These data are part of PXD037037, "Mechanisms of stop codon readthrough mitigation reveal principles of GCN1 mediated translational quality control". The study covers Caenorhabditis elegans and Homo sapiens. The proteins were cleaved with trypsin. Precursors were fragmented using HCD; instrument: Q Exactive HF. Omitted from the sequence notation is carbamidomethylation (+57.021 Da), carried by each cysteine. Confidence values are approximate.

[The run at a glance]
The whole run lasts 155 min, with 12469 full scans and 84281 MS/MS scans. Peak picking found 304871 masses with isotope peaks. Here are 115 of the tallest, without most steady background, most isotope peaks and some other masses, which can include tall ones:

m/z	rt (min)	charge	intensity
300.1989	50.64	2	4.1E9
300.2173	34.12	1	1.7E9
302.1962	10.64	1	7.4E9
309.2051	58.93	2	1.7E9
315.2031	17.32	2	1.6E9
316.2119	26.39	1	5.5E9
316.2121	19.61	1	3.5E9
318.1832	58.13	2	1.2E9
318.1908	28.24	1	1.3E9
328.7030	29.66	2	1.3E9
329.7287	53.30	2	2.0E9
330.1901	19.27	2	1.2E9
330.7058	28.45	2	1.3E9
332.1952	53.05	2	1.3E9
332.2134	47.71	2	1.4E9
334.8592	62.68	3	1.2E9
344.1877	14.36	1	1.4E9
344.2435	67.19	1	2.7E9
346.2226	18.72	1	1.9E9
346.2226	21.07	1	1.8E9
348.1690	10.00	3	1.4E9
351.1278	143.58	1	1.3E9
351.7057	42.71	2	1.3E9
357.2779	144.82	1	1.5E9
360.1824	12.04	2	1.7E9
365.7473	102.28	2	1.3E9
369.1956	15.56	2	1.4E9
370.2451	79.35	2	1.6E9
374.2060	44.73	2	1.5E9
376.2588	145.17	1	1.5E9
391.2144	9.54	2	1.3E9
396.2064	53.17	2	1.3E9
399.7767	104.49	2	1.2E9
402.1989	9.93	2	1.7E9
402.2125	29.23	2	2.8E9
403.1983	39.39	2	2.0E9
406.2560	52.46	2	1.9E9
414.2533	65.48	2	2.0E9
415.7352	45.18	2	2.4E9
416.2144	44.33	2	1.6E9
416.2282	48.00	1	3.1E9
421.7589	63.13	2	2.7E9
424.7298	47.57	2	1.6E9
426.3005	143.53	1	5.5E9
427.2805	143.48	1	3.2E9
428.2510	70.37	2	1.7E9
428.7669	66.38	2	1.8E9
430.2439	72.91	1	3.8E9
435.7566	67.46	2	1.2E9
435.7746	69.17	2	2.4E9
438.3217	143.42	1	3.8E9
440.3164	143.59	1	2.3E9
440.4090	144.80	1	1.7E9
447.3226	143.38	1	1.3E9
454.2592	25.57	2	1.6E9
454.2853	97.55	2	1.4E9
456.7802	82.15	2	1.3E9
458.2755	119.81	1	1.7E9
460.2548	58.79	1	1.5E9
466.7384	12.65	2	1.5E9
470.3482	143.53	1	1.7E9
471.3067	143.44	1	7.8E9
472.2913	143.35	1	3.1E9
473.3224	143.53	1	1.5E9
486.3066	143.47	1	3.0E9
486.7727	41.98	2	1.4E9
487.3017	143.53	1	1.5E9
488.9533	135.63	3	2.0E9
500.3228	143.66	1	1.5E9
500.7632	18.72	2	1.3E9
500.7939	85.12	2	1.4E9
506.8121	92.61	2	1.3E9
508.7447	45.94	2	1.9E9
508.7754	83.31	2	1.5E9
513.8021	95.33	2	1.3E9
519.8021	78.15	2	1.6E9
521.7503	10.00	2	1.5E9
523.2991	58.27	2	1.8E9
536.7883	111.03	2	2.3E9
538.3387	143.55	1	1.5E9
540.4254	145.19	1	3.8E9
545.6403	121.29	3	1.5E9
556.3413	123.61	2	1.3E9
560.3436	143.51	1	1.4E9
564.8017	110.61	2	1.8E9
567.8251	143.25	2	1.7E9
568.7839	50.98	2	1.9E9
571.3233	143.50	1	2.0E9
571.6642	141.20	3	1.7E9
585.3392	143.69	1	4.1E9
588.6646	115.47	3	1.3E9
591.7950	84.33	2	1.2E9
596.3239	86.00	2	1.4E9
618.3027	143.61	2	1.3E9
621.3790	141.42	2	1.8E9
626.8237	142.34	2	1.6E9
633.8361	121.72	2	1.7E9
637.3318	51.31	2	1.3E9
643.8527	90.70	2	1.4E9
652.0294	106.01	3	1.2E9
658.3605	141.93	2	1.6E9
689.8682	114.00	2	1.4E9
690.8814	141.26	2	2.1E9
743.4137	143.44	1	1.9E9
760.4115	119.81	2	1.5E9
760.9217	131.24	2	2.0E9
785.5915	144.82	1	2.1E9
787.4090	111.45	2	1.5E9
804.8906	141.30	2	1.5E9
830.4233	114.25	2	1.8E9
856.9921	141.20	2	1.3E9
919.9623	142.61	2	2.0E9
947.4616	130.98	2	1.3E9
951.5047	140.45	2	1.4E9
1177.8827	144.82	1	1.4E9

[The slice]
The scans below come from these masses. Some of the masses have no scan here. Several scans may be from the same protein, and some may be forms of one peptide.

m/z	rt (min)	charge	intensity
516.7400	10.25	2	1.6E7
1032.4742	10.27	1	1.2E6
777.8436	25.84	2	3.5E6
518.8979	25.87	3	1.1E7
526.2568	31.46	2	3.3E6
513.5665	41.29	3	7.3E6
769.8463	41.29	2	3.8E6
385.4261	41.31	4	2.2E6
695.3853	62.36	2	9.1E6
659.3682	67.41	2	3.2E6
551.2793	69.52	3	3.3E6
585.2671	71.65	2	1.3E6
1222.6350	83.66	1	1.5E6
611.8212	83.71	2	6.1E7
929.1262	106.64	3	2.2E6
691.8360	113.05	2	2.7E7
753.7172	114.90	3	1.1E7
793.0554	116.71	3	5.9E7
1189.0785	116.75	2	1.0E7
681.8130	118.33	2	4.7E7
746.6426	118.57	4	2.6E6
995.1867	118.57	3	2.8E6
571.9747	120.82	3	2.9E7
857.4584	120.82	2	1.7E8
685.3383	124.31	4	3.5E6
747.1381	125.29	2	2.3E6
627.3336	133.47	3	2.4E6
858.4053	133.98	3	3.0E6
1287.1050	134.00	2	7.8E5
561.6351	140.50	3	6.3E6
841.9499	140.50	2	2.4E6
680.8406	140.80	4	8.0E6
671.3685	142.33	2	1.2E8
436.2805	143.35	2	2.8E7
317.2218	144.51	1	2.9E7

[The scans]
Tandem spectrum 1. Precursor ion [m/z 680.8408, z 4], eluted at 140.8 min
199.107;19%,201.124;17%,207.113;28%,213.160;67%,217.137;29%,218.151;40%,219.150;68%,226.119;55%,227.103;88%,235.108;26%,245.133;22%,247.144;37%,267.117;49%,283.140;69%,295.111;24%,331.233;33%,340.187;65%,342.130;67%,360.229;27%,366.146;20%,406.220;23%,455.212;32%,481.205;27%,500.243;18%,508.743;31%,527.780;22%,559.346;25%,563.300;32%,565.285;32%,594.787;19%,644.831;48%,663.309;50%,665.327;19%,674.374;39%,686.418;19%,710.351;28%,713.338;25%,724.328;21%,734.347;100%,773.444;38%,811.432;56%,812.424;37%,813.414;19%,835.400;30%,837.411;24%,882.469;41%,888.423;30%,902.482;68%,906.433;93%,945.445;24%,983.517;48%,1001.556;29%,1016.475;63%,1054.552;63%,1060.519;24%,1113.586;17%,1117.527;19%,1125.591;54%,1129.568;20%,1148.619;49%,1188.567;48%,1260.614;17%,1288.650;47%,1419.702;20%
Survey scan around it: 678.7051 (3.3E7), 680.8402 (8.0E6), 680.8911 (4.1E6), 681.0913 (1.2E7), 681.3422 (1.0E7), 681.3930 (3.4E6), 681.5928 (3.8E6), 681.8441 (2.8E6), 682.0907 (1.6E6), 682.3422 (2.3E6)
Interpreted peaks: 218.15 -> y2; 331.23 -> y3; 559.35 -> y5; 674.37 -> y6; 811.43 -> y7; 406.22 -> y7^2+; 882.47 -> y8; 983.52 -> y9; 1054.55 -> y10; 527.78 -> y10^2+; 1125.59 -> y11; 563.30 -> y11^2+; 1288.65 -> y12; 644.83 -> y12^2+; 1419.70 -> y13; 710.35 -> y13^2+; 906.43 -> b8; 1188.57 -> b11; 594.79 -> b11^2+; 201.12 -> y2-NH3; 226.12 -> b3-H2O; 888.42 -> b8-H2O; 283.14 -> int PGQ; 481.21 -> int HDLD
Likeliest peptide: ATAYDRLDPGQIMYAATAHDLDLAK
Match probability: 99%
Source protein: Piezo-type mechanosensitive ion channel component 1 (pezo-1, A0A061ACU2)
Likely also present: LVFVESPLESIK [z=2] - 213.16 -> b2; 360.23 -> b3; 773.44 -> y7; 902.48 -> y8; 1001.56 -> y9; 1148.62 -> y10

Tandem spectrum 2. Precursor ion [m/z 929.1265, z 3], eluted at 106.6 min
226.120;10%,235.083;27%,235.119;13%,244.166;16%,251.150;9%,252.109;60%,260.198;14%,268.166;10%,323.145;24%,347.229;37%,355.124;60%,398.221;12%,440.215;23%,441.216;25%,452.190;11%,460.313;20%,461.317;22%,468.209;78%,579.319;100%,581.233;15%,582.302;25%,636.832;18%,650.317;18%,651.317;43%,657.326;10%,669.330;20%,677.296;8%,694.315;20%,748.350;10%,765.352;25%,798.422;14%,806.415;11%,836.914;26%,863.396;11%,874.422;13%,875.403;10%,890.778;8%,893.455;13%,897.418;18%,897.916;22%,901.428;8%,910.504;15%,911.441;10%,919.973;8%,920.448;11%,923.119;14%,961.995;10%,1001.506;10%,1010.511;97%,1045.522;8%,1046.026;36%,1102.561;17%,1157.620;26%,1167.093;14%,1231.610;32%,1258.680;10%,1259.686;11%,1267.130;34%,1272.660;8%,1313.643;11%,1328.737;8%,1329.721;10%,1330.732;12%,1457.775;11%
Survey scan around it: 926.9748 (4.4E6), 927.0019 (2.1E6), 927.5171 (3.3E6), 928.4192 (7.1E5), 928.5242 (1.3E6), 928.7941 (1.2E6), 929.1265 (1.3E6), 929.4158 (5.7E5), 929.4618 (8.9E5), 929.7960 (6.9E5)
Interpreted peaks: 1157.62 -> y10; 579.32 -> y10^2+; 1272.66 -> y11; 636.83 -> y11^2+; 836.91 -> y15^2+; 893.46 -> y16^2+; 962.00 -> y17^2+; 1010.51 -> y18^2+; 1046.03 -> y19^2+; 1102.56 -> y20^2+; 1167.09 -> y21^2+; 1231.61 -> y22^2+; 1267.13 -> y23^2+; 890.78 -> y24^3+; 252.11 -> b2; 323.15 -> b3; 452.19 -> b4; 581.23 -> b5; 694.32 -> b6; 765.35 -> b7; 1001.51 -> y18-H2O^2+; 235.08 -> b2-NH3; 677.30 -> b6-NH3; 748.35 -> b14-NH3^2+; 923.12 -> precursor-NH3^3+; 235.12 -> int PH; 251.15 -> int HL
Likeliest peptide: NHAEELAPHLPTSDDPARELSETVR via the M+1 peak
Match probability: 90%
Source protein: Proteasomal ubiquitin receptor ADRM1 homolog (rpn-13, Q09289)

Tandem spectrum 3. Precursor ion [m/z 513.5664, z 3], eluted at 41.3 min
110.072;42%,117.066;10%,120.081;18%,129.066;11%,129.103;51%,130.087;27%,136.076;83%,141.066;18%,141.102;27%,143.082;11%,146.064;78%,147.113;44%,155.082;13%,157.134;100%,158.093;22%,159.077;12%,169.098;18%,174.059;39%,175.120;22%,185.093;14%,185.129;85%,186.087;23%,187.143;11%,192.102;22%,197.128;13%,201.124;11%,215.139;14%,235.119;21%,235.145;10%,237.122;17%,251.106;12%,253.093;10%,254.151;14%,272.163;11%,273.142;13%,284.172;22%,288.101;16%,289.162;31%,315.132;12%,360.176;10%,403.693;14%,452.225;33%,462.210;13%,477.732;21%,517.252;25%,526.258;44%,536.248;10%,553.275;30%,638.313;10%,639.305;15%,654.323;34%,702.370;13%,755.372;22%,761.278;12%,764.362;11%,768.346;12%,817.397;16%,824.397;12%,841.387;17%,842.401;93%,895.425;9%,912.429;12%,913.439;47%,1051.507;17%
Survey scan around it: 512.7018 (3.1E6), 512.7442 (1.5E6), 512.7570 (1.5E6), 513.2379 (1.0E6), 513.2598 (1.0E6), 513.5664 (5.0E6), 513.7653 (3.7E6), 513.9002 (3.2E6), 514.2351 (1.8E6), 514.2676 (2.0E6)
Interpreted peaks: 147.11 -> y1; 284.17 -> y2; 702.37 -> y5; 817.40 -> y6; 477.73 -> y7^2+; 1051.51 -> y8; 526.26 -> y8^2+; 174.06 -> b1; 288.10 -> b2; 129.10 -> y1-H2O; 130.09 -> y1-NH3; 517.25 -> y8-H2O^2+; 146.06 -> a1; 315.13 -> int NAE; 768.35 -> int PHDFRD; 110.07 -> H immonium; 120.08 -> F immonium
Likeliest peptide: [Acetyl]-MNAEPHDFRDHK
Match probability: 99%
Source protein: HIG1 domain-containing protein (CELE_T20D3.6, O01257)

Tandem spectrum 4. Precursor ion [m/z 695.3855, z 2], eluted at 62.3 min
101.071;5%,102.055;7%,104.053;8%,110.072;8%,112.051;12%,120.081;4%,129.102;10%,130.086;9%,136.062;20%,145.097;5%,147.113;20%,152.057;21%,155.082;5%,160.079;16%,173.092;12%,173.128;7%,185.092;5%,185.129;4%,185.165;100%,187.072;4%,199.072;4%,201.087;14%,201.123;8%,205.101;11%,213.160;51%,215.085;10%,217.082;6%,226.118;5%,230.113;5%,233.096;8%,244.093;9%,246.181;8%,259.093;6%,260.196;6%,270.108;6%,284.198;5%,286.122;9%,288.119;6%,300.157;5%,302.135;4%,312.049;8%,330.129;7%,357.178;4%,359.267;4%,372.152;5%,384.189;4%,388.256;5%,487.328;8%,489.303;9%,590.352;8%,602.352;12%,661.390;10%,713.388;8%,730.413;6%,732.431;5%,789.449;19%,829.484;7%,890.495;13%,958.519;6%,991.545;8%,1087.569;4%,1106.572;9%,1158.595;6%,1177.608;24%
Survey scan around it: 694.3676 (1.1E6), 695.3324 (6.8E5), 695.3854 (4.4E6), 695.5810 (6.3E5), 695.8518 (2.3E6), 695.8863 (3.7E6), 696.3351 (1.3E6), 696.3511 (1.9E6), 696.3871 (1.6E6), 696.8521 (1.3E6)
Interpreted peaks: 147.11 -> y1; 260.20 -> y2; 388.26 -> y3; 489.30 -> y4; 590.35 -> y5; 661.39 -> y6; 732.43 -> y7; 789.45 -> y8; 890.50 -> y9; 991.55 -> y10; 1106.57 -> y11; 1177.61 -> y12; 213.16 -> b2; 284.20 -> b3; 129.10 -> y1-H2O; 130.09 -> y1-NH3; 185.17 -> a2; 145.10 -> int AT-CO; 155.08 -> int AT-H2O; 173.09 -> int AT; 185.13 -> int IA; 187.07 -> int AD; 199.07 -> int DT-H2O; 217.08 -> int DT; 230.11 -> int TQ; 270.11 -> int ADT-H2O; 288.12 -> int ADT; 300.16 -> int IAD; 101.07 -> Q immonium
Likeliest peptide: VIADTTGAATTQLK
Match probability: 99%
Source protein: DUF19 domain-containing protein (CELE_T19B10.2, Q22562)
Likely also present: MTAEEVQDQIVK [z=2] - 233.10 -> b2; 246.18 -> y2; 359.27 -> y3; 487.33 -> y4; 602.35 -> y5; 730.41 -> y6; 829.48 -> y7; 958.52 -> y8; 1087.57 -> y9; 1158.60 -> y10

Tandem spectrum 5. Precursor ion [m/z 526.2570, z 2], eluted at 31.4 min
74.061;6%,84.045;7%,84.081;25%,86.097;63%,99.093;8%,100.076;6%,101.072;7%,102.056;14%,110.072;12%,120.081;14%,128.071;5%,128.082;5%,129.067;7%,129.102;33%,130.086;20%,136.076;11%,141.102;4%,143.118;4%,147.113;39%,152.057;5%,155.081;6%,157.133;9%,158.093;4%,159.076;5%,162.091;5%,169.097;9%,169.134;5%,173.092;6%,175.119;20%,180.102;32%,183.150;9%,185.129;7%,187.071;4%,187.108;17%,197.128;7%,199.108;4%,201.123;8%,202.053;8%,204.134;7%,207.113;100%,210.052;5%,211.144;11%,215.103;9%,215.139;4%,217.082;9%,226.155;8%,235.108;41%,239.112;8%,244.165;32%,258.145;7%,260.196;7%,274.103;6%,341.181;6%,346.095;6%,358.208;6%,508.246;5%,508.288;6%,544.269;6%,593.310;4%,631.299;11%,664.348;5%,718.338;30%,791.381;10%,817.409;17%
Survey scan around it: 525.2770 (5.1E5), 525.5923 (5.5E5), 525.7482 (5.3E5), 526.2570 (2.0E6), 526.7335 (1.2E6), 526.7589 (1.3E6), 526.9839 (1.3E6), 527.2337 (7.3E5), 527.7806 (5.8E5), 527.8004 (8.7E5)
Interpreted peaks: 147.11 -> y1; 244.17 -> y2; 358.21 -> y3; 544.27 -> y5; 631.30 -> y6; 718.34 -> y7; 817.41 -> y8; 235.11 -> b2; 508.25 -> b5; 129.10 -> y1-H2O; 130.09 -> y1-NH3; 226.16 -> y2-H2O; 341.18 -> y3-NH3; 207.11 -> a2; 274.10 -> int SGE; 84.05 -> E-H2O immonium; 84.08 -> K-NH3 immonium; 102.06 -> E immonium; 120.08 -> F immonium
Likeliest peptide: SFVSSGENPK
Match probability: 99%
Source protein: Transthyretin-like protein 33 (ttr-33, Q8I7H9)

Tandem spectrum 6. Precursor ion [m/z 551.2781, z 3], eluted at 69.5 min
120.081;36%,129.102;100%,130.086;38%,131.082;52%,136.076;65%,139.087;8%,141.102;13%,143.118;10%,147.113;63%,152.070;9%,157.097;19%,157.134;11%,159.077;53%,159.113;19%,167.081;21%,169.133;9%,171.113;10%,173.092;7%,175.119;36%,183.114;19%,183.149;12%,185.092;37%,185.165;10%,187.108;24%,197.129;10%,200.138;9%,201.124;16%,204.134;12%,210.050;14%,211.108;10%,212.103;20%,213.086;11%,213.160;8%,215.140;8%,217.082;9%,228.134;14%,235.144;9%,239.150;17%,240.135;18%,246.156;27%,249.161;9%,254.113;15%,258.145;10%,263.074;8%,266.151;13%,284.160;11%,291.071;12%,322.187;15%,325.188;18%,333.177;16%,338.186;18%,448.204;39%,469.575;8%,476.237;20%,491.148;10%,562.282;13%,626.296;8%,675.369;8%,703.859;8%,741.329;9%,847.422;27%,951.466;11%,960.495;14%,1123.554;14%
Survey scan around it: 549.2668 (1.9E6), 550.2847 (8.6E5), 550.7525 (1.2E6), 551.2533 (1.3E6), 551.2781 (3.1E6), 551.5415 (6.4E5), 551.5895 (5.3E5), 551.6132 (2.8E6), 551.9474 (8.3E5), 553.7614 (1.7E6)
Interpreted peaks: 147.11 -> y1; 333.18 -> y3; 448.20 -> y4; 675.37 -> y6; 338.19 -> y6^2+; 847.42 -> y8; 960.50 -> y9; 1123.55 -> y10; 562.28 -> y10^2+; 703.86 -> y13^2+; 469.58 -> y13^3+; 159.08 -> b2; 129.10 -> y1-H2O; 130.09 -> y1-NH3; 258.15 -> y2-H2O; 131.08 -> a2; 266.15 -> int PSV-H2O; 284.16 -> int PSV; 136.08 -> Y immonium
Likeliest peptide: SASPSVYLGDVKN[Deamidated]GEK
Match probability: 99%
Source protein: SCP2 domain-containing protein (dhs-28, Q21481)

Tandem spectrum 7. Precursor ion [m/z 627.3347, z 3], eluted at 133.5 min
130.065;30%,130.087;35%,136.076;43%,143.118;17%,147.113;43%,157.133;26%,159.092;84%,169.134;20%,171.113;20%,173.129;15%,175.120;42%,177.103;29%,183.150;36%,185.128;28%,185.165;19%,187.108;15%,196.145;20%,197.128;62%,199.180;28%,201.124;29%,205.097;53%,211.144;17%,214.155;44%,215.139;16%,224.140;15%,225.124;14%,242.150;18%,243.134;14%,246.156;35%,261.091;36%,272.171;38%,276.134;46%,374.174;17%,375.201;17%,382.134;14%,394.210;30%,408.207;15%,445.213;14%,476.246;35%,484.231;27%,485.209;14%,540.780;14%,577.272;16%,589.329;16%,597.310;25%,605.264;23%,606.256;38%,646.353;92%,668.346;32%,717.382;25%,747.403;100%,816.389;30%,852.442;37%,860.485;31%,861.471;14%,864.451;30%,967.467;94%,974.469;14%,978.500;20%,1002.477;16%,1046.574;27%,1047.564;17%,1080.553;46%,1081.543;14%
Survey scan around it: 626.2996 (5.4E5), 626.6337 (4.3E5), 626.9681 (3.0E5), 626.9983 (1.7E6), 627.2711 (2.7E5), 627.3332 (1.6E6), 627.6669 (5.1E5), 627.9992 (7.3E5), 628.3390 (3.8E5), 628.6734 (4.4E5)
Interpreted peaks: 175.12 -> y1; 246.16 -> y2; 375.20 -> y3; 476.25 -> y4; 589.33 -> y5; 646.35 -> y6; 747.40 -> y7; 860.49 -> y8; 1046.57 -> y9; 242.15 -> b2; 224.14 -> b2-H2O; 225.12 -> b2-NH3; 605.26 -> b5-H2O; 606.26 -> b5-NH3; 816.39 -> b7-NH3; 408.21 -> b7-H2O^2+; 1002.48 -> b8-NH3; 214.16 -> a2; 382.13 -> int DEH; 159.09 -> W immonium
Likeliest peptide: QLDEHPLWITGLTEAR via the M+1 peak
Match probability: 90%
Source protein: Putative RNA polymerase II subunit B1 CTD phosphatase rpap-2 (rpap-2, P30641)

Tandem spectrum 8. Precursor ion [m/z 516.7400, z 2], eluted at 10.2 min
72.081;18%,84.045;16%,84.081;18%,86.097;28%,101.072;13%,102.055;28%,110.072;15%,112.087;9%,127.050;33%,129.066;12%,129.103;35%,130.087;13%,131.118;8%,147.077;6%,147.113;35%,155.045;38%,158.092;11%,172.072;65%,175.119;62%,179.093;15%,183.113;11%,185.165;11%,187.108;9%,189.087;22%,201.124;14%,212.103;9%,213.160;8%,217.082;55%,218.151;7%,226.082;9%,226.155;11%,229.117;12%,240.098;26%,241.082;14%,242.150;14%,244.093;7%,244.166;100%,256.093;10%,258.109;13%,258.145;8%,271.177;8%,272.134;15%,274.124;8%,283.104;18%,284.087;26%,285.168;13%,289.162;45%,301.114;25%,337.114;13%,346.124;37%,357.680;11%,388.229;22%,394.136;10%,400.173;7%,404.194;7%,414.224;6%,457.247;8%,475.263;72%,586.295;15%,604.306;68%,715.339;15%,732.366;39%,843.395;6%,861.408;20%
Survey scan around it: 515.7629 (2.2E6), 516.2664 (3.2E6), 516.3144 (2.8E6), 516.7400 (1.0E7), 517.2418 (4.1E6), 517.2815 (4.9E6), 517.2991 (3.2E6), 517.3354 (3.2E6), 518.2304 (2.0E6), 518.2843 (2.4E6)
Interpreted peaks: 175.12 -> y1; 289.16 -> y2; 388.23 -> y3; 475.26 -> y4; 604.31 -> y5; 732.37 -> y6; 861.41 -> y7; 172.07 -> b2; 301.11 -> b3; 158.09 -> y1-NH3; 272.13 -> y2-NH3; 457.25 -> y4-H2O; 586.30 -> y5-H2O; 715.34 -> y6-NH3; 357.68 -> y6-H2O^2+; 843.40 -> y7-H2O; 155.05 -> b2-NH3; 283.10 -> b3-H2O; 284.09 -> b3-NH3; 187.11 -> int SV; 189.09 -> int ES-CO; 217.08 -> int ES; 226.08 -> int NE-H2O; 240.10 -> int EQ-H2O; 244.09 -> int NE; 258.11 -> int EQ; 72.08 -> V immonium; 84.05 -> E-H2O immonium; 101.07 -> Q immonium; 102.06 -> E immonium; 112.09 -> R-NH3 immonium
Likeliest peptide: GNEQESVNR
Match probability: 99%
Source protein: Signal recognition particle 54 kDa protein (CELE_F21D5.7, G5EE80)

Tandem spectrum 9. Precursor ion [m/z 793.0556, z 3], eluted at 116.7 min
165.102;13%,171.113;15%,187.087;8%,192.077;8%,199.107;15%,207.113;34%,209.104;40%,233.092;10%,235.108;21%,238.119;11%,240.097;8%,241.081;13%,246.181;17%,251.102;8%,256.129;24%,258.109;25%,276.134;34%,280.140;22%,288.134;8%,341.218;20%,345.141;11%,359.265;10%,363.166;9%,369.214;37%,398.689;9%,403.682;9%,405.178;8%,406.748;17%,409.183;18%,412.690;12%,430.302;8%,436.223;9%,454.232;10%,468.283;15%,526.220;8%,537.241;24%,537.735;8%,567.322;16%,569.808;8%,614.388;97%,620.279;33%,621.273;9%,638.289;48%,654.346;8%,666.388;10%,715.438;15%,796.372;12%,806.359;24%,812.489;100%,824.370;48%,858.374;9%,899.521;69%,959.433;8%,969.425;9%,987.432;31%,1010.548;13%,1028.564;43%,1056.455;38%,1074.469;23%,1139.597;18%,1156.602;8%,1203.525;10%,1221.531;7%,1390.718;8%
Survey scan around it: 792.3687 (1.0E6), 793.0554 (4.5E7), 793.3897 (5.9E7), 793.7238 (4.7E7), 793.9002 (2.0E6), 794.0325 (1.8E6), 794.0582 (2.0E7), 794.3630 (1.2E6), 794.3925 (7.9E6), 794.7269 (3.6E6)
Interpreted peaks: 246.18 -> y2; 359.27 -> y3; 430.30 -> y4; 614.39 -> y6; 715.44 -> y7; 812.49 -> y8; 406.75 -> y8^2+; 899.52 -> y9; 1028.56 -> y10; 1390.72 -> y13; 209.10 -> b2; 280.14 -> b3; 409.18 -> b4; 537.24 -> b5; 638.29 -> b6; 824.37 -> b7; 412.69 -> b7^2+; 987.43 -> b8; 1074.47 -> b9; 537.74 -> b9^2+; 1221.53 -> b10; 1010.55 -> y10-H2O; 1139.60 -> y11-NH3; 569.81 -> y11-H2O^2+; 620.28 -> b6-H2O; 806.36 -> b7-H2O; 403.68 -> b7-H2O^2+; 969.43 -> b8-H2O; 1056.46 -> b9-H2O; 1203.53 -> b10-H2O; 796.37 -> a7; 959.43 -> a8; 171.11 -> int PT-CO; 199.11 -> int PT; 207.11 -> int SF-CO; 233.09 -> int YS-H2O; 235.11 -> int SF; 238.12 -> int PSA-H2O; 240.10 -> int EQ-H2O; 251.10 -> int YS; 256.13 -> int PSA; 258.11 -> int EQ; 276.13 -> int FQ; 288.13 -> int TW; 345.14 -> int QES; 363.17 -> int SFQ; 369.21 -> int PSAI; 405.18 -> int FQE; 454.23 -> int PTPSA; 468.28 -> int PSAIV
Likeliest peptide: AHAEQTWYSFQESPTPSAIVK
Match probability: 99%
Source protein: MICOS complex subunit MIC27 (moma-1, Q21154)

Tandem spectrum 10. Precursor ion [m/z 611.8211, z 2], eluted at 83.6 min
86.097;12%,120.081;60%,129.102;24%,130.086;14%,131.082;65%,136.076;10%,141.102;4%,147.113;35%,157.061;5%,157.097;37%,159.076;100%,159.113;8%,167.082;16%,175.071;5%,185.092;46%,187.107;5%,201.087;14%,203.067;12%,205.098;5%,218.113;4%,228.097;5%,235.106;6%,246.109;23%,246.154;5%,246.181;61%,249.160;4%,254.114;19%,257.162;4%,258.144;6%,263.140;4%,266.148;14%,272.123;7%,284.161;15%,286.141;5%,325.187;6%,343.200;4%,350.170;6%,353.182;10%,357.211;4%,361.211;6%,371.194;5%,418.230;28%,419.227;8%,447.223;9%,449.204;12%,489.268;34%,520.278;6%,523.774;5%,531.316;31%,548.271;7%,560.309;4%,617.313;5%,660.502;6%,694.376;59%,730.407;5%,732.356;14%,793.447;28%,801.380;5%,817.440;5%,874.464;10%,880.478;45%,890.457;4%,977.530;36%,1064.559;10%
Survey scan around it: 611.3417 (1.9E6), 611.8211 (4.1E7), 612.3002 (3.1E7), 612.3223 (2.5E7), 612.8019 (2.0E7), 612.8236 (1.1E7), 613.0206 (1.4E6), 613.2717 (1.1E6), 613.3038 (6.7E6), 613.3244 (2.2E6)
Compared with scan 6, the neutral mass is about 429.18 Da lighter. The peaks in common include that scan's b2 and y1. Shifted by that mass, divided by the ion's charge: scan 6's y6 to 246.18 (y2 here), y8 to 418.23 (y4 here), y9 to 531.32 (y5 here), y10 to 694.38 (y6 here), y13^2+ to 489.27 (y9^2+ here).
Interpreted peaks: 147.11 -> y1; 246.18 -> y2; 361.21 -> y3; 418.23 -> y4; 531.32 -> y5; 694.38 -> y6; 793.45 -> y7; 880.48 -> y8; 977.53 -> y9; 489.27 -> y9^2+; 1064.56 -> y10; 159.08 -> b2; 246.11 -> b3; 129.10 -> y1-H2O; 130.09 -> y1-NH3; 343.20 -> y3-H2O; 228.10 -> b3-H2O; 131.08 -> a2; 218.11 -> a3; 157.10 -> int SP-CO; 159.11 -> int SV-CO; 167.08 -> int SP-H2O; 185.09 -> int SP; 187.11 -> int SV; 254.11 -> int SPS-H2O; 263.14 -> int VY; 266.15 -> int PSV-H2O; 272.12 -> int SPS; 284.16 -> int PSV; 286.14 -> int LGD; 350.17 -> int SVY; 371.19 -> int SPSV; 447.22 -> int PSVY; 449.20 -> int YLGD; 560.31 -> int PSVYL; 86.10 -> L/I immonium; 136.08 -> Y immonium
Likeliest peptide: SASPSVYLGDVK
Match probability: 99%
Source protein: SCP2 domain-containing protein (dhs-28, Q21481)

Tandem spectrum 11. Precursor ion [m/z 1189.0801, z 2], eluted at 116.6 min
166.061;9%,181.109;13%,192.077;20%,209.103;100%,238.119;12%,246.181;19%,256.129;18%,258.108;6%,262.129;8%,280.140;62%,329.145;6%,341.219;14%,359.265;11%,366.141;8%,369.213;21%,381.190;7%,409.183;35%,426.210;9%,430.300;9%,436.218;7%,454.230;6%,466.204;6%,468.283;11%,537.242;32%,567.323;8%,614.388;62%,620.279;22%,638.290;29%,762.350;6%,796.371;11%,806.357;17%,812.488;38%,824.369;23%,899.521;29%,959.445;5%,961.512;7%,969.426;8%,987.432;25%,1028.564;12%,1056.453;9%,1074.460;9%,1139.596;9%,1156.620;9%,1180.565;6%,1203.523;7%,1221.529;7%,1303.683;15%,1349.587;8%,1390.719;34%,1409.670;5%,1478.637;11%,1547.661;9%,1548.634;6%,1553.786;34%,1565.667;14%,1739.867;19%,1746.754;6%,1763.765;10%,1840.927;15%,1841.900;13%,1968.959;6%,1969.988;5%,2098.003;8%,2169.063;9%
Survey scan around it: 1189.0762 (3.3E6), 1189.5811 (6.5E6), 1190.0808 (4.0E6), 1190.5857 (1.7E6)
Same neutral mass as scan 9, in a different charge state and at about the same time. Recurring here: scan 9's y2, y3, y4, y6, y8, y9, y10 and y13.
Interpreted peaks: 246.18 -> y2; 359.27 -> y3; 430.30 -> y4; 614.39 -> y6; 812.49 -> y8; 899.52 -> y9; 1028.56 -> y10; 1156.62 -> y11; 1303.68 -> y12; 1390.72 -> y13; 1553.79 -> y14; 1739.87 -> y15; 1840.93 -> y16; 1968.96 -> y17; 2098.00 -> y18; 2169.06 -> y19; 209.10 -> b2; 280.14 -> b3; 409.18 -> b4; 537.24 -> b5; 638.29 -> b6; 824.37 -> b7; 987.43 -> b8; 1074.46 -> b9; 1221.53 -> b10; 1349.59 -> b11; 1478.64 -> b12; 1565.67 -> b13; 1763.77 -> b15; 1139.60 -> y11-NH3; 262.13 -> b3-H2O; 620.28 -> b6-H2O; 806.36 -> b7-H2O; 969.43 -> b8-H2O; 1056.45 -> b9-H2O; 1203.52 -> b10-H2O; 1547.66 -> b13-H2O; 1548.63 -> b13-NH3; 1746.75 -> b15-NH3; 181.11 -> a2; 381.19 -> a4; 796.37 -> a7; 1180.57 -> precursor-NH3^2+; 238.12 -> int PSA-H2O; 256.13 -> int PSA; 258.11 -> int EQ; 329.15 -> int AEQ; 369.21 -> int PSAI; 454.23 -> int PTPSA; 466.20 -> int HAEQ; 468.28 -> int PSAIV
Likeliest peptide: AHAEQTWYSFQESPTPSAIVK
Match probability: 99%
Source protein: MICOS complex subunit MIC27 (moma-1, Q21154)

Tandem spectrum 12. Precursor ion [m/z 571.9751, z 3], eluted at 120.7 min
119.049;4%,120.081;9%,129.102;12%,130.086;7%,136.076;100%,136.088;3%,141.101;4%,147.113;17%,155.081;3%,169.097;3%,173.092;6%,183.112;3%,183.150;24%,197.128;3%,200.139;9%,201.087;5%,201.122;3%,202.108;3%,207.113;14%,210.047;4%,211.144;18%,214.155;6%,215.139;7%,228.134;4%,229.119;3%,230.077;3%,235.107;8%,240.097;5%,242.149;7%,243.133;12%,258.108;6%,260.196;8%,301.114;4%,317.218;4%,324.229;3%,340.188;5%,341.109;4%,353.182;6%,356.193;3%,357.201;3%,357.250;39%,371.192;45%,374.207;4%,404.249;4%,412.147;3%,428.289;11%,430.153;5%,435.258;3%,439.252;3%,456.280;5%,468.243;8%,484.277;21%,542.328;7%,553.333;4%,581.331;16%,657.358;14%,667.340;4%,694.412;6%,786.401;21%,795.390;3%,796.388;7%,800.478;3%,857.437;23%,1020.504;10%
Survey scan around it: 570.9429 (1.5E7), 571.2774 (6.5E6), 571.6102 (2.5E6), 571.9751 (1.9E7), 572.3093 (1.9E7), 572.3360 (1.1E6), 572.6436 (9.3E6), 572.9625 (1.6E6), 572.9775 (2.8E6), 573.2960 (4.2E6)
Interpreted peaks: 147.11 -> y1; 260.20 -> y2; 357.25 -> y3; 428.29 -> y4; 542.33 -> y5; 657.36 -> y6; 786.40 -> y7; 857.44 -> y8; 1020.50 -> y9; 243.13 -> b2; 371.19 -> b3; 484.28 -> b4; 581.33 -> b5; 694.41 -> b6; 129.10 -> y1-H2O; 130.09 -> y1-NH3; 353.18 -> b3-H2O; 215.14 -> a2; 456.28 -> a4; 553.33 -> a5; 141.10 -> int AP-CO; 169.10 -> int AP; 173.09 -> int AE-CO; 183.15 -> int LP-CO; 201.09 -> int AE; 207.11 -> int YA-CO; 211.14 -> int LP; 214.16 -> int QL-CO; 230.08 -> int DN; 235.11 -> int YA; 240.10 -> int EQ-H2O; 242.15 -> int QL; 258.11 -> int EQ; 301.11 -> int DNA; 324.23 -> int LPI; 374.21 -> int PIY; 468.24 -> int EQLP; 136.08 -> Y immonium
Likeliest peptide: IEQLPIYAEDNAPLK
Match probability: 99%
Source protein: MICOS complex subunit MIC27 (moma-1, Q21154)
Likely also present: NIQAEEMVEFDSGIK [z=3] - 228.13 -> b2; 317.22 -> y3; 356.19 -> b3; 404.25 -> y4; 795.39 -> y7

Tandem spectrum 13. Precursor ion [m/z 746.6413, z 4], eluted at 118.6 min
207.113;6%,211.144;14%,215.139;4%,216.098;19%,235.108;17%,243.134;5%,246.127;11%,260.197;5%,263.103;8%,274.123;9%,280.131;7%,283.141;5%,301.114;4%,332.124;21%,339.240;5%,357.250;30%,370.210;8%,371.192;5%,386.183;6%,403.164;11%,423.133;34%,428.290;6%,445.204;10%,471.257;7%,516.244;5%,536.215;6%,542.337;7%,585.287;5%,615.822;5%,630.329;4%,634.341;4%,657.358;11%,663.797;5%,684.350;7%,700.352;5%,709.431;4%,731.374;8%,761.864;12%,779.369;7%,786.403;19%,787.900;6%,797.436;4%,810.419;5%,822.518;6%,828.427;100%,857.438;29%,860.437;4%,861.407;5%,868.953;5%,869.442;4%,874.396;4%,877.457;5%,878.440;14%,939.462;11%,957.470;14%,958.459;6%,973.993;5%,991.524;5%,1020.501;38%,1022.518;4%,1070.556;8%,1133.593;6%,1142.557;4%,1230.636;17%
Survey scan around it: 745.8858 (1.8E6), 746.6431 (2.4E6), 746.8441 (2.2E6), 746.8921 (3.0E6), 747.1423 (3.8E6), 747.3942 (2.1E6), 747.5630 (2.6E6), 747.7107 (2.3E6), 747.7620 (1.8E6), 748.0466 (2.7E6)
Compared with scan 12, the neutral mass is about 1269.63 Da heavier. Recurring here: that scan's y2, y3, y4, y5, y6, y7, y8 and y9.
Interpreted peaks: 260.20 -> y2; 357.25 -> y3; 428.29 -> y4; 542.34 -> y5; 657.36 -> y6; 786.40 -> y7; 857.44 -> y8; 1020.50 -> y9; 1133.59 -> y10; 1230.64 -> y11; 615.82 -> y11^2+; 216.10 -> b2; 1142.56 -> b11; 877.46 -> b16^2+; 339.24 -> y3-H2O; 868.95 -> b16-NH3^2+; 283.14 -> int NAP; 301.11 -> int DNA; 371.19 -> int IEQ; 709.43 -> int PIKIEQ
Likeliest peptide: NTTNNGDSKPIKIEQLPIYAEDNAPLK
Match probability: 90%
Source protein: MICOS complex subunit MIC27 (moma-1, Q21154)

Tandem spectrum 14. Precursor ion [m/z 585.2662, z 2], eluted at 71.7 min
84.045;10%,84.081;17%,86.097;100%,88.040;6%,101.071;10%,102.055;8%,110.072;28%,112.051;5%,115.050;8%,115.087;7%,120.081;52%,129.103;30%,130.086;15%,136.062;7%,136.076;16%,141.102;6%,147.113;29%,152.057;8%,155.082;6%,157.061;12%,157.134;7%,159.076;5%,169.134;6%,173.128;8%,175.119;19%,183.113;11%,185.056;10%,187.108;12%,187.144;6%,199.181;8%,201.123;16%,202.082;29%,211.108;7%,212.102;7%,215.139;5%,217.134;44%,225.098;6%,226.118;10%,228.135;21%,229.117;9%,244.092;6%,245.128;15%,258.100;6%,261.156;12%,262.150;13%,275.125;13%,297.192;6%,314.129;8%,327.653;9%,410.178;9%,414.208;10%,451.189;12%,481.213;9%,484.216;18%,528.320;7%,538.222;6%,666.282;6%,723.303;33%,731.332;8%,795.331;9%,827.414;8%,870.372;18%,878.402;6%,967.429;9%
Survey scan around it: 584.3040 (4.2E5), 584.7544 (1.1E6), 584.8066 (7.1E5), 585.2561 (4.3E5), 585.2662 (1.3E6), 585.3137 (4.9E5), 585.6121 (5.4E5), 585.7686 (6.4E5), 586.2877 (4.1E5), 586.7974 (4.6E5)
Interpreted peaks: 175.12 -> y1; 262.15 -> y2; 795.33 -> y7; 228.14 -> b2; 245.13 -> y2-NH3; 731.33 -> y7-CH4SO; 878.40 -> y8-CH4SO; 211.11 -> b2-NH3; 414.21 -> b4-H2O; 86.10 -> L/I immonium; 88.04 -> D immonium; 120.08 -> F immonium
Likeliest peptide: LNFGVDM[Oxidation]DSR
Match probability: 90%
Source protein: ABC transporter domain-containing protein (abcf-1, Q19554)

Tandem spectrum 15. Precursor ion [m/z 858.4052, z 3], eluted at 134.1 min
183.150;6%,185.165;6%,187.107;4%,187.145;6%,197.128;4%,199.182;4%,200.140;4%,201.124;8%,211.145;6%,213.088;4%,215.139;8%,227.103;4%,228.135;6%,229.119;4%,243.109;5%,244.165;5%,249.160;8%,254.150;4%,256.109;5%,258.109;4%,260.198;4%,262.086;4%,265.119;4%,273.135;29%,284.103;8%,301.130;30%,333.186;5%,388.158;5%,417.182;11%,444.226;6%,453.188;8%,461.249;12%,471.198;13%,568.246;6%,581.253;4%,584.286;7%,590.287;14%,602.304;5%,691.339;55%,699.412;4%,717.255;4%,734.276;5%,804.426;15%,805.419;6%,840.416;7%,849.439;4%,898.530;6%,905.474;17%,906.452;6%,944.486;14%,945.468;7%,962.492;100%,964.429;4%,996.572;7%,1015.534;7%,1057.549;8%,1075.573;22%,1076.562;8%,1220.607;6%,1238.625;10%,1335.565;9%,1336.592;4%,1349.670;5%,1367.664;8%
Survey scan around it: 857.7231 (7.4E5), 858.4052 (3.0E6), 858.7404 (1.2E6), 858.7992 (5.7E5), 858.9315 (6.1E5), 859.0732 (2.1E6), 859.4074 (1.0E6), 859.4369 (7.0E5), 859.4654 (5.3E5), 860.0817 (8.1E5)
Interpreted peaks: 333.19 -> y3; 461.25 -> y4; 590.29 -> y5; 691.34 -> y6; 804.43 -> y7; 905.47 -> y8; 962.49 -> y9; 1075.57 -> y10; 1238.63 -> y11; 1367.66 -> y12; 301.13 -> b2; 388.16 -> b3; 602.30 -> b5; 964.43 -> b8; 1335.57 -> b12; 444.23 -> y4-NH3; 944.49 -> y9-H2O; 945.47 -> y9-NH3; 1057.55 -> y10-H2O; 1220.61 -> y11-H2O; 1349.67 -> y12-H2O; 284.10 -> b2-NH3; 471.20 -> b4-H2O; 584.29 -> b5-H2O; 273.14 -> a2; 187.15 -> int TI-CO; 197.13 -> int TI-H2O; 215.14 -> int TI; 243.11 -> int NGA; 258.11 -> int EQ; 262.09 -> int NM[Oxidation]
Likeliest peptide: NWSTITNM[Oxidation]NGAEYIGTITEQSAR
Match probability: 99%
Source protein: SCP2 domain-containing protein (dhs-28, Q21481)

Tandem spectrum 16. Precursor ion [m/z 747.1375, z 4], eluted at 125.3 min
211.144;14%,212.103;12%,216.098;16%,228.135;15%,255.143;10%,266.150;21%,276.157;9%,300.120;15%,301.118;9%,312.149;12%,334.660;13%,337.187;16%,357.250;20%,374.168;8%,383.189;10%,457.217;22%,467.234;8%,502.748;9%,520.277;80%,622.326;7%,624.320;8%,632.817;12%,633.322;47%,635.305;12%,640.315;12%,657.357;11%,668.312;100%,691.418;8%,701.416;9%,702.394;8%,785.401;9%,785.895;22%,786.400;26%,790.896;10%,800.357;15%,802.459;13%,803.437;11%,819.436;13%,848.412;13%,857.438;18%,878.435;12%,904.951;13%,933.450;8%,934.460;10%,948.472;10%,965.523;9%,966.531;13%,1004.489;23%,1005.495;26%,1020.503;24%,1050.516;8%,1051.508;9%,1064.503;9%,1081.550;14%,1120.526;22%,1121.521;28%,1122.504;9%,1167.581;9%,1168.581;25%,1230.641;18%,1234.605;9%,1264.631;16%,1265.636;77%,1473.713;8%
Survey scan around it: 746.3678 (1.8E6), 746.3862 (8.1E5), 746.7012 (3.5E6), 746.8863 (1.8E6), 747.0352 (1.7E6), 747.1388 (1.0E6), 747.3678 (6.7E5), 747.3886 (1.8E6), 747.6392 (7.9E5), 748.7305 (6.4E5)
Interpreted peaks: 357.25 -> y3; 657.36 -> y6; 786.40 -> y7; 857.44 -> y8; 1020.50 -> y9; 1230.64 -> y11; 216.10 -> b2; 300.12 -> b3-NH3
Likeliest peptide: NTTNN[Deamidated]GDSKPIKIEQLPIYAEDNAPLK via the M+1 peak
Match probability: 65%
Next best: NTTN[Deamidated]NGDSKPIKIEQLPIYAEDNAPLK via the M+1 peak, 10%; N[Deamidated]TTNNGDSKPIKIEQLPIYAEDNAPLK via the M+1 peak, 5%
Source protein: MICOS complex subunit MIC27 (moma-1, Q21154)

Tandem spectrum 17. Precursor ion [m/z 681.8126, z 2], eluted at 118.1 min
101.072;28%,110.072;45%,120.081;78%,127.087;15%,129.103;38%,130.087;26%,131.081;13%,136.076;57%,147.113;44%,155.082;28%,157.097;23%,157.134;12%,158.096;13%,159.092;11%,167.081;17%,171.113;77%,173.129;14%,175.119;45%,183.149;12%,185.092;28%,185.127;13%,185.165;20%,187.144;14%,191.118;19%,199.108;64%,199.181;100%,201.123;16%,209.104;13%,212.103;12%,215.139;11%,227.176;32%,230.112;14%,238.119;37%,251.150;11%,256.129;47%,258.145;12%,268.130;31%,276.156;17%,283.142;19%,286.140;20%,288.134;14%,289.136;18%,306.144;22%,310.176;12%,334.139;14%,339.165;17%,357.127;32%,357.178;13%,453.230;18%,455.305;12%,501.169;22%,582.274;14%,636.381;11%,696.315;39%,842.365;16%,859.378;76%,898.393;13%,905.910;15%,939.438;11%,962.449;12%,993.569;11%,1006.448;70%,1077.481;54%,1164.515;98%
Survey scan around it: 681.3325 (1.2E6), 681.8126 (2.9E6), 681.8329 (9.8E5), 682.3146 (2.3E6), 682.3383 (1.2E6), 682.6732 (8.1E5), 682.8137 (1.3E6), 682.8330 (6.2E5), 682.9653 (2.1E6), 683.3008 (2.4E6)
Interpreted peaks: 175.12 -> y1; 453.23 -> y3; 582.27 -> y4; 696.32 -> y5; 859.38 -> y6; 1006.45 -> y7; 1077.48 -> y8; 1164.52 -> y9; 199.11 -> b2; 286.14 -> b3; 357.18 -> b4; 289.14 -> y2-NH3; 268.13 -> b3-H2O; 339.17 -> b4-H2O; 171.11 -> a2; 258.15 -> a3; 157.10 -> int PS-CO; 167.08 -> int PS-H2O; 185.09 -> int PS; 238.12 -> int PSA-H2O; 256.13 -> int PSA; 288.13 -> int SAF-H2O; 306.14 -> int SAF; 120.08 -> F immonium; 136.08 -> Y immonium
Likeliest peptide: TPSAFYNEFMR
Match probability: 99%
Source protein: Putative ATP synthase subunit f, mitochondrial (R53.4, Q22021)

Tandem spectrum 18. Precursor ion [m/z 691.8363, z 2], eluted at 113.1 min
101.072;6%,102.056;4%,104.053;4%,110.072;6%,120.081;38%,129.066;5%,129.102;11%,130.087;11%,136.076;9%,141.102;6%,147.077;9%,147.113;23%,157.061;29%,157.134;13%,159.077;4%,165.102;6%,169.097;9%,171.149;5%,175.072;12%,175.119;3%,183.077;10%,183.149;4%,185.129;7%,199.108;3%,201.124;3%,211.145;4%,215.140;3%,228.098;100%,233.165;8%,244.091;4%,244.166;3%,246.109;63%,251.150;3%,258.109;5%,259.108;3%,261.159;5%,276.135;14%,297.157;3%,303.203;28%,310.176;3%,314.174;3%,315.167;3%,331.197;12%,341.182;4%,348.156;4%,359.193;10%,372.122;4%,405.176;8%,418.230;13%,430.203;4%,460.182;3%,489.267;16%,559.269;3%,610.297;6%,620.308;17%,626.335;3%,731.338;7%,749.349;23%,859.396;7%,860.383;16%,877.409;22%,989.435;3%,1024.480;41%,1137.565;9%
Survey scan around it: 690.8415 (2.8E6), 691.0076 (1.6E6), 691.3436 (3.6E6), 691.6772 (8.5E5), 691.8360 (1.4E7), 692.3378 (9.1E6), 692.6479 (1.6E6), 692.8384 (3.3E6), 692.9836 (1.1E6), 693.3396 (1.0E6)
Interpreted peaks: 147.11 -> y1; 303.20 -> y3; 418.23 -> y4; 489.27 -> y5; 620.31 -> y6; 749.35 -> y7; 877.41 -> y8; 1024.48 -> y9; 1137.57 -> y10; 175.07 -> b2; 246.11 -> b3; 359.19 -> b4; 129.10 -> y1-H2O; 130.09 -> y1-NH3; 731.34 -> y7-H2O; 859.40 -> y8-H2O; 860.38 -> y8-NH3; 430.20 -> y8-H2O^2+; 157.06 -> b2-H2O; 228.10 -> b3-H2O; 341.18 -> b4-H2O; 147.08 -> a2; 331.20 -> a4; 157.13 -> int AL-CO; 159.08 -> int SA; 185.13 -> int AL; 233.17 -> int LF-CO; 244.09 -> int ADG; 258.11 -> int QE; 261.16 -> int LF; 276.14 -> int FQ; 405.18 -> int FQE; 101.07 -> Q immonium; 102.06 -> E immonium; 104.05 -> M immonium; 120.08 -> F immonium
Likeliest peptide: SSALFQEMADGVK
Match probability: 99%
Source protein: SCP2 domain-containing protein (dhs-28, Q21481)

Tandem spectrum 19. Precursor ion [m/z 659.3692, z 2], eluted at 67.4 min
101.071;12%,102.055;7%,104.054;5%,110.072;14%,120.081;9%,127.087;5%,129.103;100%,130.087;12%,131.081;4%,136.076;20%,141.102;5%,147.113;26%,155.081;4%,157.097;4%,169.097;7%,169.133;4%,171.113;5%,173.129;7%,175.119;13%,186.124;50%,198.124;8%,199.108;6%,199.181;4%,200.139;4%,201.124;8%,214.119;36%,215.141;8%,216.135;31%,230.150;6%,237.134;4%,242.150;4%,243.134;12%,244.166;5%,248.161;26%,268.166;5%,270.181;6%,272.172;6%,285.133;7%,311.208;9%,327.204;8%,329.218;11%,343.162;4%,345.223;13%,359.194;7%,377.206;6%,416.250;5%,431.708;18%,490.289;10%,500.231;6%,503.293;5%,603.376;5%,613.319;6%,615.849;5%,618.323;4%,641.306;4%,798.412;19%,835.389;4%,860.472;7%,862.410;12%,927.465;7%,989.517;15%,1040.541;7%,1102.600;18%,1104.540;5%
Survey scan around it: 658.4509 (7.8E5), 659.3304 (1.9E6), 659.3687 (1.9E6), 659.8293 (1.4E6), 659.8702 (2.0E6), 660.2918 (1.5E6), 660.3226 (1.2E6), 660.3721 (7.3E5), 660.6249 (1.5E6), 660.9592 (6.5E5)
Interpreted peaks: 147.11 -> y1; 248.16 -> y2; 377.21 -> y3; 490.29 -> y4; 603.38 -> y5; 860.47 -> y7; 989.52 -> y8; 1102.60 -> y9; 615.85 -> y10^2+; 216.14 -> b2; 329.22 -> b3; 129.10 -> y1-H2O; 130.09 -> y1-NH3; 230.15 -> y2-H2O; 359.19 -> y3-H2O; 198.12 -> b2-H2O; 199.11 -> b2-NH3; 311.21 -> b3-H2O; 101.07 -> Q immonium; 102.06 -> E immonium
Likeliest peptide: SKLEEQILETK
Match probability: 99%
Source protein: Arrestin C-terminal-like domain-containing protein (arrd-14, O17983)
Likely also present: NVIEPM[Oxidation]ASDGLR [z=2] - 175.12 -> y1; 214.12 -> b2; 327.20 -> b3; 345.22 -> y3; 618.32 -> y6; 862.41 -> y8; 1104.54 -> y10

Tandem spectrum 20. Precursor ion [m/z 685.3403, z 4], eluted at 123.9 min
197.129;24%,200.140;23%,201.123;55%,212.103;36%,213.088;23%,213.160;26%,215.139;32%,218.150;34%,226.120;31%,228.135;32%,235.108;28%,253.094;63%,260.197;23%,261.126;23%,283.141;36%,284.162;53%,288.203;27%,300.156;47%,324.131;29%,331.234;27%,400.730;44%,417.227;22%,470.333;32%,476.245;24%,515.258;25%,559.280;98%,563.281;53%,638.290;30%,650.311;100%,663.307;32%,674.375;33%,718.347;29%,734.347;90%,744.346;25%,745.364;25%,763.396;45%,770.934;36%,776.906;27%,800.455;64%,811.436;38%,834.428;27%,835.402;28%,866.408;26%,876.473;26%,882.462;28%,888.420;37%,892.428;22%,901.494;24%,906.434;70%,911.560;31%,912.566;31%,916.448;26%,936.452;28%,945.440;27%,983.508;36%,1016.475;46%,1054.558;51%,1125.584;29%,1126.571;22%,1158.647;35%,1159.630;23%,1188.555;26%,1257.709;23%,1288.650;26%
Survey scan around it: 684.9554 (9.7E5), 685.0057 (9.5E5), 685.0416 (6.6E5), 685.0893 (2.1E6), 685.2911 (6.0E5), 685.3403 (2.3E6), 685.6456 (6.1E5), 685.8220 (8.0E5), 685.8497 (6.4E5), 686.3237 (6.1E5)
Interpreted peaks: 218.15 -> y2; 331.23 -> y3; 674.38 -> y6; 811.44 -> y7; 882.46 -> y8; 983.51 -> y9; 1054.56 -> y10; 1125.58 -> y11; 1288.65 -> y12; 718.35 -> y13^2+; 906.43 -> b8; 1188.56 -> b11; 200.14 -> y2-H2O; 201.12 -> y2-NH3; 226.12 -> b3-H2O; 888.42 -> b8-H2O; 283.14 -> int PGQ; 300.16 -> int DLA; 324.13 -> int AHD
Likeliest peptide: ATAYDRLDPGQIM[Oxidation]YAATAHDLDLAK via the M+2 peak
Match probability: 95%
Next best: ATAYDRLDP[Oxidation]GQIMYAATAHDLDLAK via the M+2 peak, 5%
Source protein: Piezo-type mechanosensitive ion channel component 1 (pezo-1, A0A061ACU2)

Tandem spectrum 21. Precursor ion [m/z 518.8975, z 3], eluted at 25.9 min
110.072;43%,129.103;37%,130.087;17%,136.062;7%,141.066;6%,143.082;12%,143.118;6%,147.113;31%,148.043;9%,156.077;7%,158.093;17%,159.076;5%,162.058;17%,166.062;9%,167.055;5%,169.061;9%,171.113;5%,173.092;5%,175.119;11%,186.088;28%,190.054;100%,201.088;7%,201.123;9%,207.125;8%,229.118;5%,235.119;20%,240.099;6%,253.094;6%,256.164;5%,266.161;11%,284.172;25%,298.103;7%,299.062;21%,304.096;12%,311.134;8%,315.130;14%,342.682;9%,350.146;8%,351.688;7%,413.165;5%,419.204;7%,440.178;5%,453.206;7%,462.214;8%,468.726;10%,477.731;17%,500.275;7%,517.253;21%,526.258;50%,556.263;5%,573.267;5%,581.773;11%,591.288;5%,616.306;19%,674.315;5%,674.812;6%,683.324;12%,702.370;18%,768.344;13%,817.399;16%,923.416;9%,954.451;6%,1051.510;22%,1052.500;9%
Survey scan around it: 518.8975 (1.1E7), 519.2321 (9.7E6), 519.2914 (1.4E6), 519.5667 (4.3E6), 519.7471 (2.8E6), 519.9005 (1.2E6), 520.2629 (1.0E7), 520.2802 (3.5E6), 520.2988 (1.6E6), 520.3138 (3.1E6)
Relative to scan 3, the neutral mass is about 15.99 Da heavier. The peaks in common include scan 3's y1, y2, y5, y6, y7^2+, y8 and y8^2+. Moved by the same mass: that scan's b1 to 190.05, b2 to 304.10.
Interpreted peaks: 147.11 -> y1; 284.17 -> y2; 702.37 -> y5; 351.69 -> y5^2+; 817.40 -> y6; 954.45 -> y7; 477.73 -> y7^2+; 1051.51 -> y8; 526.26 -> y8^2+; 683.32 -> y11^2+; 190.05 -> b1; 304.10 -> b2; 129.10 -> y1-H2O; 130.09 -> y1-NH3; 266.16 -> y2-H2O; 342.68 -> y5-H2O^2+; 468.73 -> y7-H2O^2+; 517.25 -> y8-H2O^2+; 581.77 -> y9-H2O^2+; 674.32 -> y11-H2O^2+; 674.81 -> y11-NH3^2+; 240.10 -> b2-CH4SO; 311.13 -> b3-CH4SO; 440.18 -> b4-CH4SO; 162.06 -> a1; 158.09 -> int NA-CO; 173.09 -> int AE-CO; 186.09 -> int NA; 201.09 -> int AE; 207.13 -> int PH-CO; 235.12 -> int PH; 253.09 -> int HD; 315.13 -> int NAE; 350.15 -> int PHD; 419.20 -> int DFR; 556.26 -> int HDFR; 768.34 -> int PHDFRD; 110.07 -> H immonium
Likeliest peptide: [Acetyl]-M[Oxidation]NAEPHDFRDHK
Match probability: 99%
Source protein: HIG1 domain-containing protein (CELE_T20D3.6, O01257)

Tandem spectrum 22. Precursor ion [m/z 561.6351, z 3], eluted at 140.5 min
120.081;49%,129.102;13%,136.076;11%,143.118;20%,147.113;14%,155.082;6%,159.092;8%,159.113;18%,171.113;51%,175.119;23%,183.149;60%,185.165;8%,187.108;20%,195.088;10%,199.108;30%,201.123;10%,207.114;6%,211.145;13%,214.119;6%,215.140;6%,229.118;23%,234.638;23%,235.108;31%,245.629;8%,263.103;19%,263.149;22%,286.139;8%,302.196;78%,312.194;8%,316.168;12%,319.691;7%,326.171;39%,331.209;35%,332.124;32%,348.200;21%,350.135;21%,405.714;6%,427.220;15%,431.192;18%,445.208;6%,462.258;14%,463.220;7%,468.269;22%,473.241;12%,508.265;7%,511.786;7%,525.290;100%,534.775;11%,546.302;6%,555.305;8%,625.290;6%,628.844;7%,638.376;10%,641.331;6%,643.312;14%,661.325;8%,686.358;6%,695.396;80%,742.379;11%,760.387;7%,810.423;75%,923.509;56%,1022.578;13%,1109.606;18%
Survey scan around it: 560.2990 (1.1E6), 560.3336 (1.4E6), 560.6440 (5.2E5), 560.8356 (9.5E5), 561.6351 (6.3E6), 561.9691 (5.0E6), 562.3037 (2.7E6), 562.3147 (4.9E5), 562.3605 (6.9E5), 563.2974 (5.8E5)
Interpreted peaks: 175.12 -> y1; 331.21 -> y3; 468.27 -> y4; 234.64 -> y4^2+; 525.29 -> y5; 263.15 -> y5^2+; 638.38 -> y6; 319.69 -> y6^2+; 695.40 -> y7; 348.20 -> y7^2+; 810.42 -> y8; 405.71 -> y8^2+; 923.51 -> y9; 462.26 -> y9^2+; 1022.58 -> y10; 511.79 -> y10^2+; 1109.61 -> y11; 555.31 -> y11^2+; 628.84 -> y12^2+; 686.36 -> y13^2+; 199.11 -> b2; 312.19 -> b3; 427.22 -> b4; 661.33 -> b6; 760.39 -> b7; 508.27 -> y5-NH3; 546.30 -> y11-H2O^2+; 643.31 -> b6-H2O; 742.38 -> b7-H2O; 171.11 -> a2; 159.11 -> int SV-CO; 183.15 -> int PI-CO; 187.11 -> int SV; 195.09 -> int GH; 201.12 -> int ID-CO; 207.11 -> int FS-CO; 211.15 -> int PI; 229.12 -> int ID; 235.11 -> int FS; 263.10 -> int DF; 286.14 -> int LDG; 326.17 -> int PID; 332.12 -> int DFS-H2O; 350.14 -> int DFS; 463.22 -> int IDFS; 473.24 -> int PIDF; 120.08 -> F immonium
Likeliest peptide: TPIDFSVLDGIGHGVR
Match probability: 99%
Source protein: SH3 domain-containing protein (abi-1, Q10929)

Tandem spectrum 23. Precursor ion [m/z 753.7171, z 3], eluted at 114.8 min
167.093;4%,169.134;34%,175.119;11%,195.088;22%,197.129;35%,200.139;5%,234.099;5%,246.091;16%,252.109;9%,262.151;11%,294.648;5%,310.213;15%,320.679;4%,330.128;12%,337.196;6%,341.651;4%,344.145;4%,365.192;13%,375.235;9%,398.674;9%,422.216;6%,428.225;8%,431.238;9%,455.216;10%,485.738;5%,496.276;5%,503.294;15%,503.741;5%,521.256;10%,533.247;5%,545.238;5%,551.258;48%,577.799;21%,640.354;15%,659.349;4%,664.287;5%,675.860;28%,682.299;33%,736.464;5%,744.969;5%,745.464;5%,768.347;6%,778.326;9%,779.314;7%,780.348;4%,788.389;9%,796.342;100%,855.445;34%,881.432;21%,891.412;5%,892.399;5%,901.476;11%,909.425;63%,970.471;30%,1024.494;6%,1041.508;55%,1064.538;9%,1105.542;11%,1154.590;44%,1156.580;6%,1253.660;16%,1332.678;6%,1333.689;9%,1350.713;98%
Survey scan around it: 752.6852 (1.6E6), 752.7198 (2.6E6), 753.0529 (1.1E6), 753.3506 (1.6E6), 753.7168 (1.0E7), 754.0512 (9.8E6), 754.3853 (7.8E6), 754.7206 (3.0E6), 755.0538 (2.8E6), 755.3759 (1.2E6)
Interpreted peaks: 175.12 -> y1; 262.15 -> y2; 375.24 -> y3; 503.29 -> y4; 640.35 -> y5; 320.68 -> y5^2+; 855.45 -> y7; 428.23 -> y7^2+; 970.47 -> y8; 485.74 -> y8^2+; 1041.51 -> y9; 521.26 -> y9^2+; 1154.59 -> y10; 577.80 -> y10^2+; 1253.66 -> y11; 1350.71 -> y12; 675.86 -> y12^2+; 195.09 -> b2; 252.11 -> b3; 365.19 -> b4; 422.22 -> b5; 551.26 -> b6; 682.30 -> b7; 341.65 -> b7^2+; 796.34 -> b8; 398.67 -> b8^2+; 909.43 -> b9; 455.22 -> b9^2+; 503.74 -> b10^2+; 1105.54 -> b11; 1333.69 -> y12-NH3; 234.10 -> b3-H2O; 533.25 -> b6-H2O; 664.29 -> b7-H2O; 778.33 -> b8-H2O; 779.31 -> b8-NH3; 891.41 -> b9-H2O; 892.40 -> b9-NH3; 167.09 -> a2; 337.20 -> a4; 768.35 -> a8; 881.43 -> a9; 169.13 -> int PV-CO; 197.13 -> int PV; 246.09 -> int MN; 310.21 -> int IPV; 496.28 -> int PVLAD
Likeliest peptide: HGGLGEMNIPVLADTNHQISR
Match probability: 99%
Source protein: Peroxiredoxin prdx-2 (prdx-2, A0A0K3AUJ9)

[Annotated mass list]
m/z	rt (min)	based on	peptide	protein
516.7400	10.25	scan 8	GNEQESVNR	Signal recognition particle 54 kDa protein (G5EE80)
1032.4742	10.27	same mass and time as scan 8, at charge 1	GNEQESVNR	Signal recognition particle 54 kDa protein (G5EE80)
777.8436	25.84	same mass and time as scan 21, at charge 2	[Acetyl]-M[Oxidation]NAEPHDFRDHK	HIG1 domain-containing protein (O01257)
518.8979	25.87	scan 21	[Acetyl]-M[Oxidation]NAEPHDFRDHK	HIG1 domain-containing protein (O01257)
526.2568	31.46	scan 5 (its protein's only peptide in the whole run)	SFVSSGENPK	ttr-33 (rests on one peptide)
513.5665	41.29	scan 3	[Acetyl]-MNAEPHDFRDHK	HIG1 domain-containing protein (O01257)
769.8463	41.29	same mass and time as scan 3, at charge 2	[Acetyl]-MNAEPHDFRDHK	HIG1 domain-containing protein (O01257)
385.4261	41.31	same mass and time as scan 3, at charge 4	[Acetyl]-MNAEPHDFRDHK	HIG1 domain-containing protein (O01257)
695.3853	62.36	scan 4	VIADTTGAATTQLK	DUF19 domain-containing protein (Q22562)
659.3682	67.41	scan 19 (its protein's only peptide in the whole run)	SKLEEQILETK	arrd-14 (rests on one peptide)
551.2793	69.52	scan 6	SASPSVYLGDVKN[Deamidated]GEK	dhs-28
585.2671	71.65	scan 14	LNFGVDM[Oxidation]DSR	abcf-1
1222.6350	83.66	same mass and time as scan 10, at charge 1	SASPSVYLGDVK	dhs-28
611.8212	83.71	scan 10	SASPSVYLGDVK	dhs-28
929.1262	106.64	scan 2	NHAEELAPHLPTSDDPARELSETVR via the M+1 peak	rpn-13
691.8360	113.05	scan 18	SSALFQEMADGVK	dhs-28
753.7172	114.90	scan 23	HGGLGEMNIPVLADTNHQISR	prdx-2
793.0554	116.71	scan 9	AHAEQTWYSFQESPTPSAIVK	moma-1
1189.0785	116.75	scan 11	AHAEQTWYSFQESPTPSAIVK	moma-1
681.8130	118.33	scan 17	TPSAFYNEFMR	R53.4
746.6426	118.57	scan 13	NTTNNGDSKPIKIEQLPIYAEDNAPLK	moma-1
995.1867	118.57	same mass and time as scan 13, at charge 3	NTTNNGDSKPIKIEQLPIYAEDNAPLK	moma-1
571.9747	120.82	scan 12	IEQLPIYAEDNAPLK	moma-1
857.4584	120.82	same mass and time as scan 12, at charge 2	IEQLPIYAEDNAPLK	moma-1
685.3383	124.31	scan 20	ATAYDRLDPGQIM[Oxidation]YAATAHDLDLAK via the M+2 peak (site uncertain)	pezo-1
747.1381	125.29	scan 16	NTTNN[Deamidated]GDSKPIKIEQLPIYAEDNAPLK via the M+1 peak (uncertain)	moma-1
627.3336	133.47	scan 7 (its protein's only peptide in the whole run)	QLDEHPLWITGLTEAR via the M+1 peak	rpap-2 (rests on one peptide)
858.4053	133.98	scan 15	NWSTITNM[Oxidation]NGAEYIGTITEQSAR	dhs-28
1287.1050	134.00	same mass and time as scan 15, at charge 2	NWSTITNM[Oxidation]NGAEYIGTITEQSAR	dhs-28
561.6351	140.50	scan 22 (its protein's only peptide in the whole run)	TPIDFSVLDGIGHGVR	abi-1 (rests on one peptide)
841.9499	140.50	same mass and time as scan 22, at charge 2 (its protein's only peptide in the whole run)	TPIDFSVLDGIGHGVR	abi-1 (rests on one peptide)
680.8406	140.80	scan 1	ATAYDRLDPGQIMYAATAHDLDLAK	pezo-1
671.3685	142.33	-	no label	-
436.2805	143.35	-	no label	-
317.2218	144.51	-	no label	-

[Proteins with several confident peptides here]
- Scans 6, 10, 15 and 18: 4 peptides of SCP2 domain-containing protein (dhs-28, Q21481). These scans cover residues 266-288, 321-333 and 366-381 of its 436 residues.
- Scans 9, 11, 12, 13 and 16: 3 peptides of MICOS complex subunit MIC27 (moma-1, Q21154). These scans cover residues 33-59 and 174-194 of its 201 residues.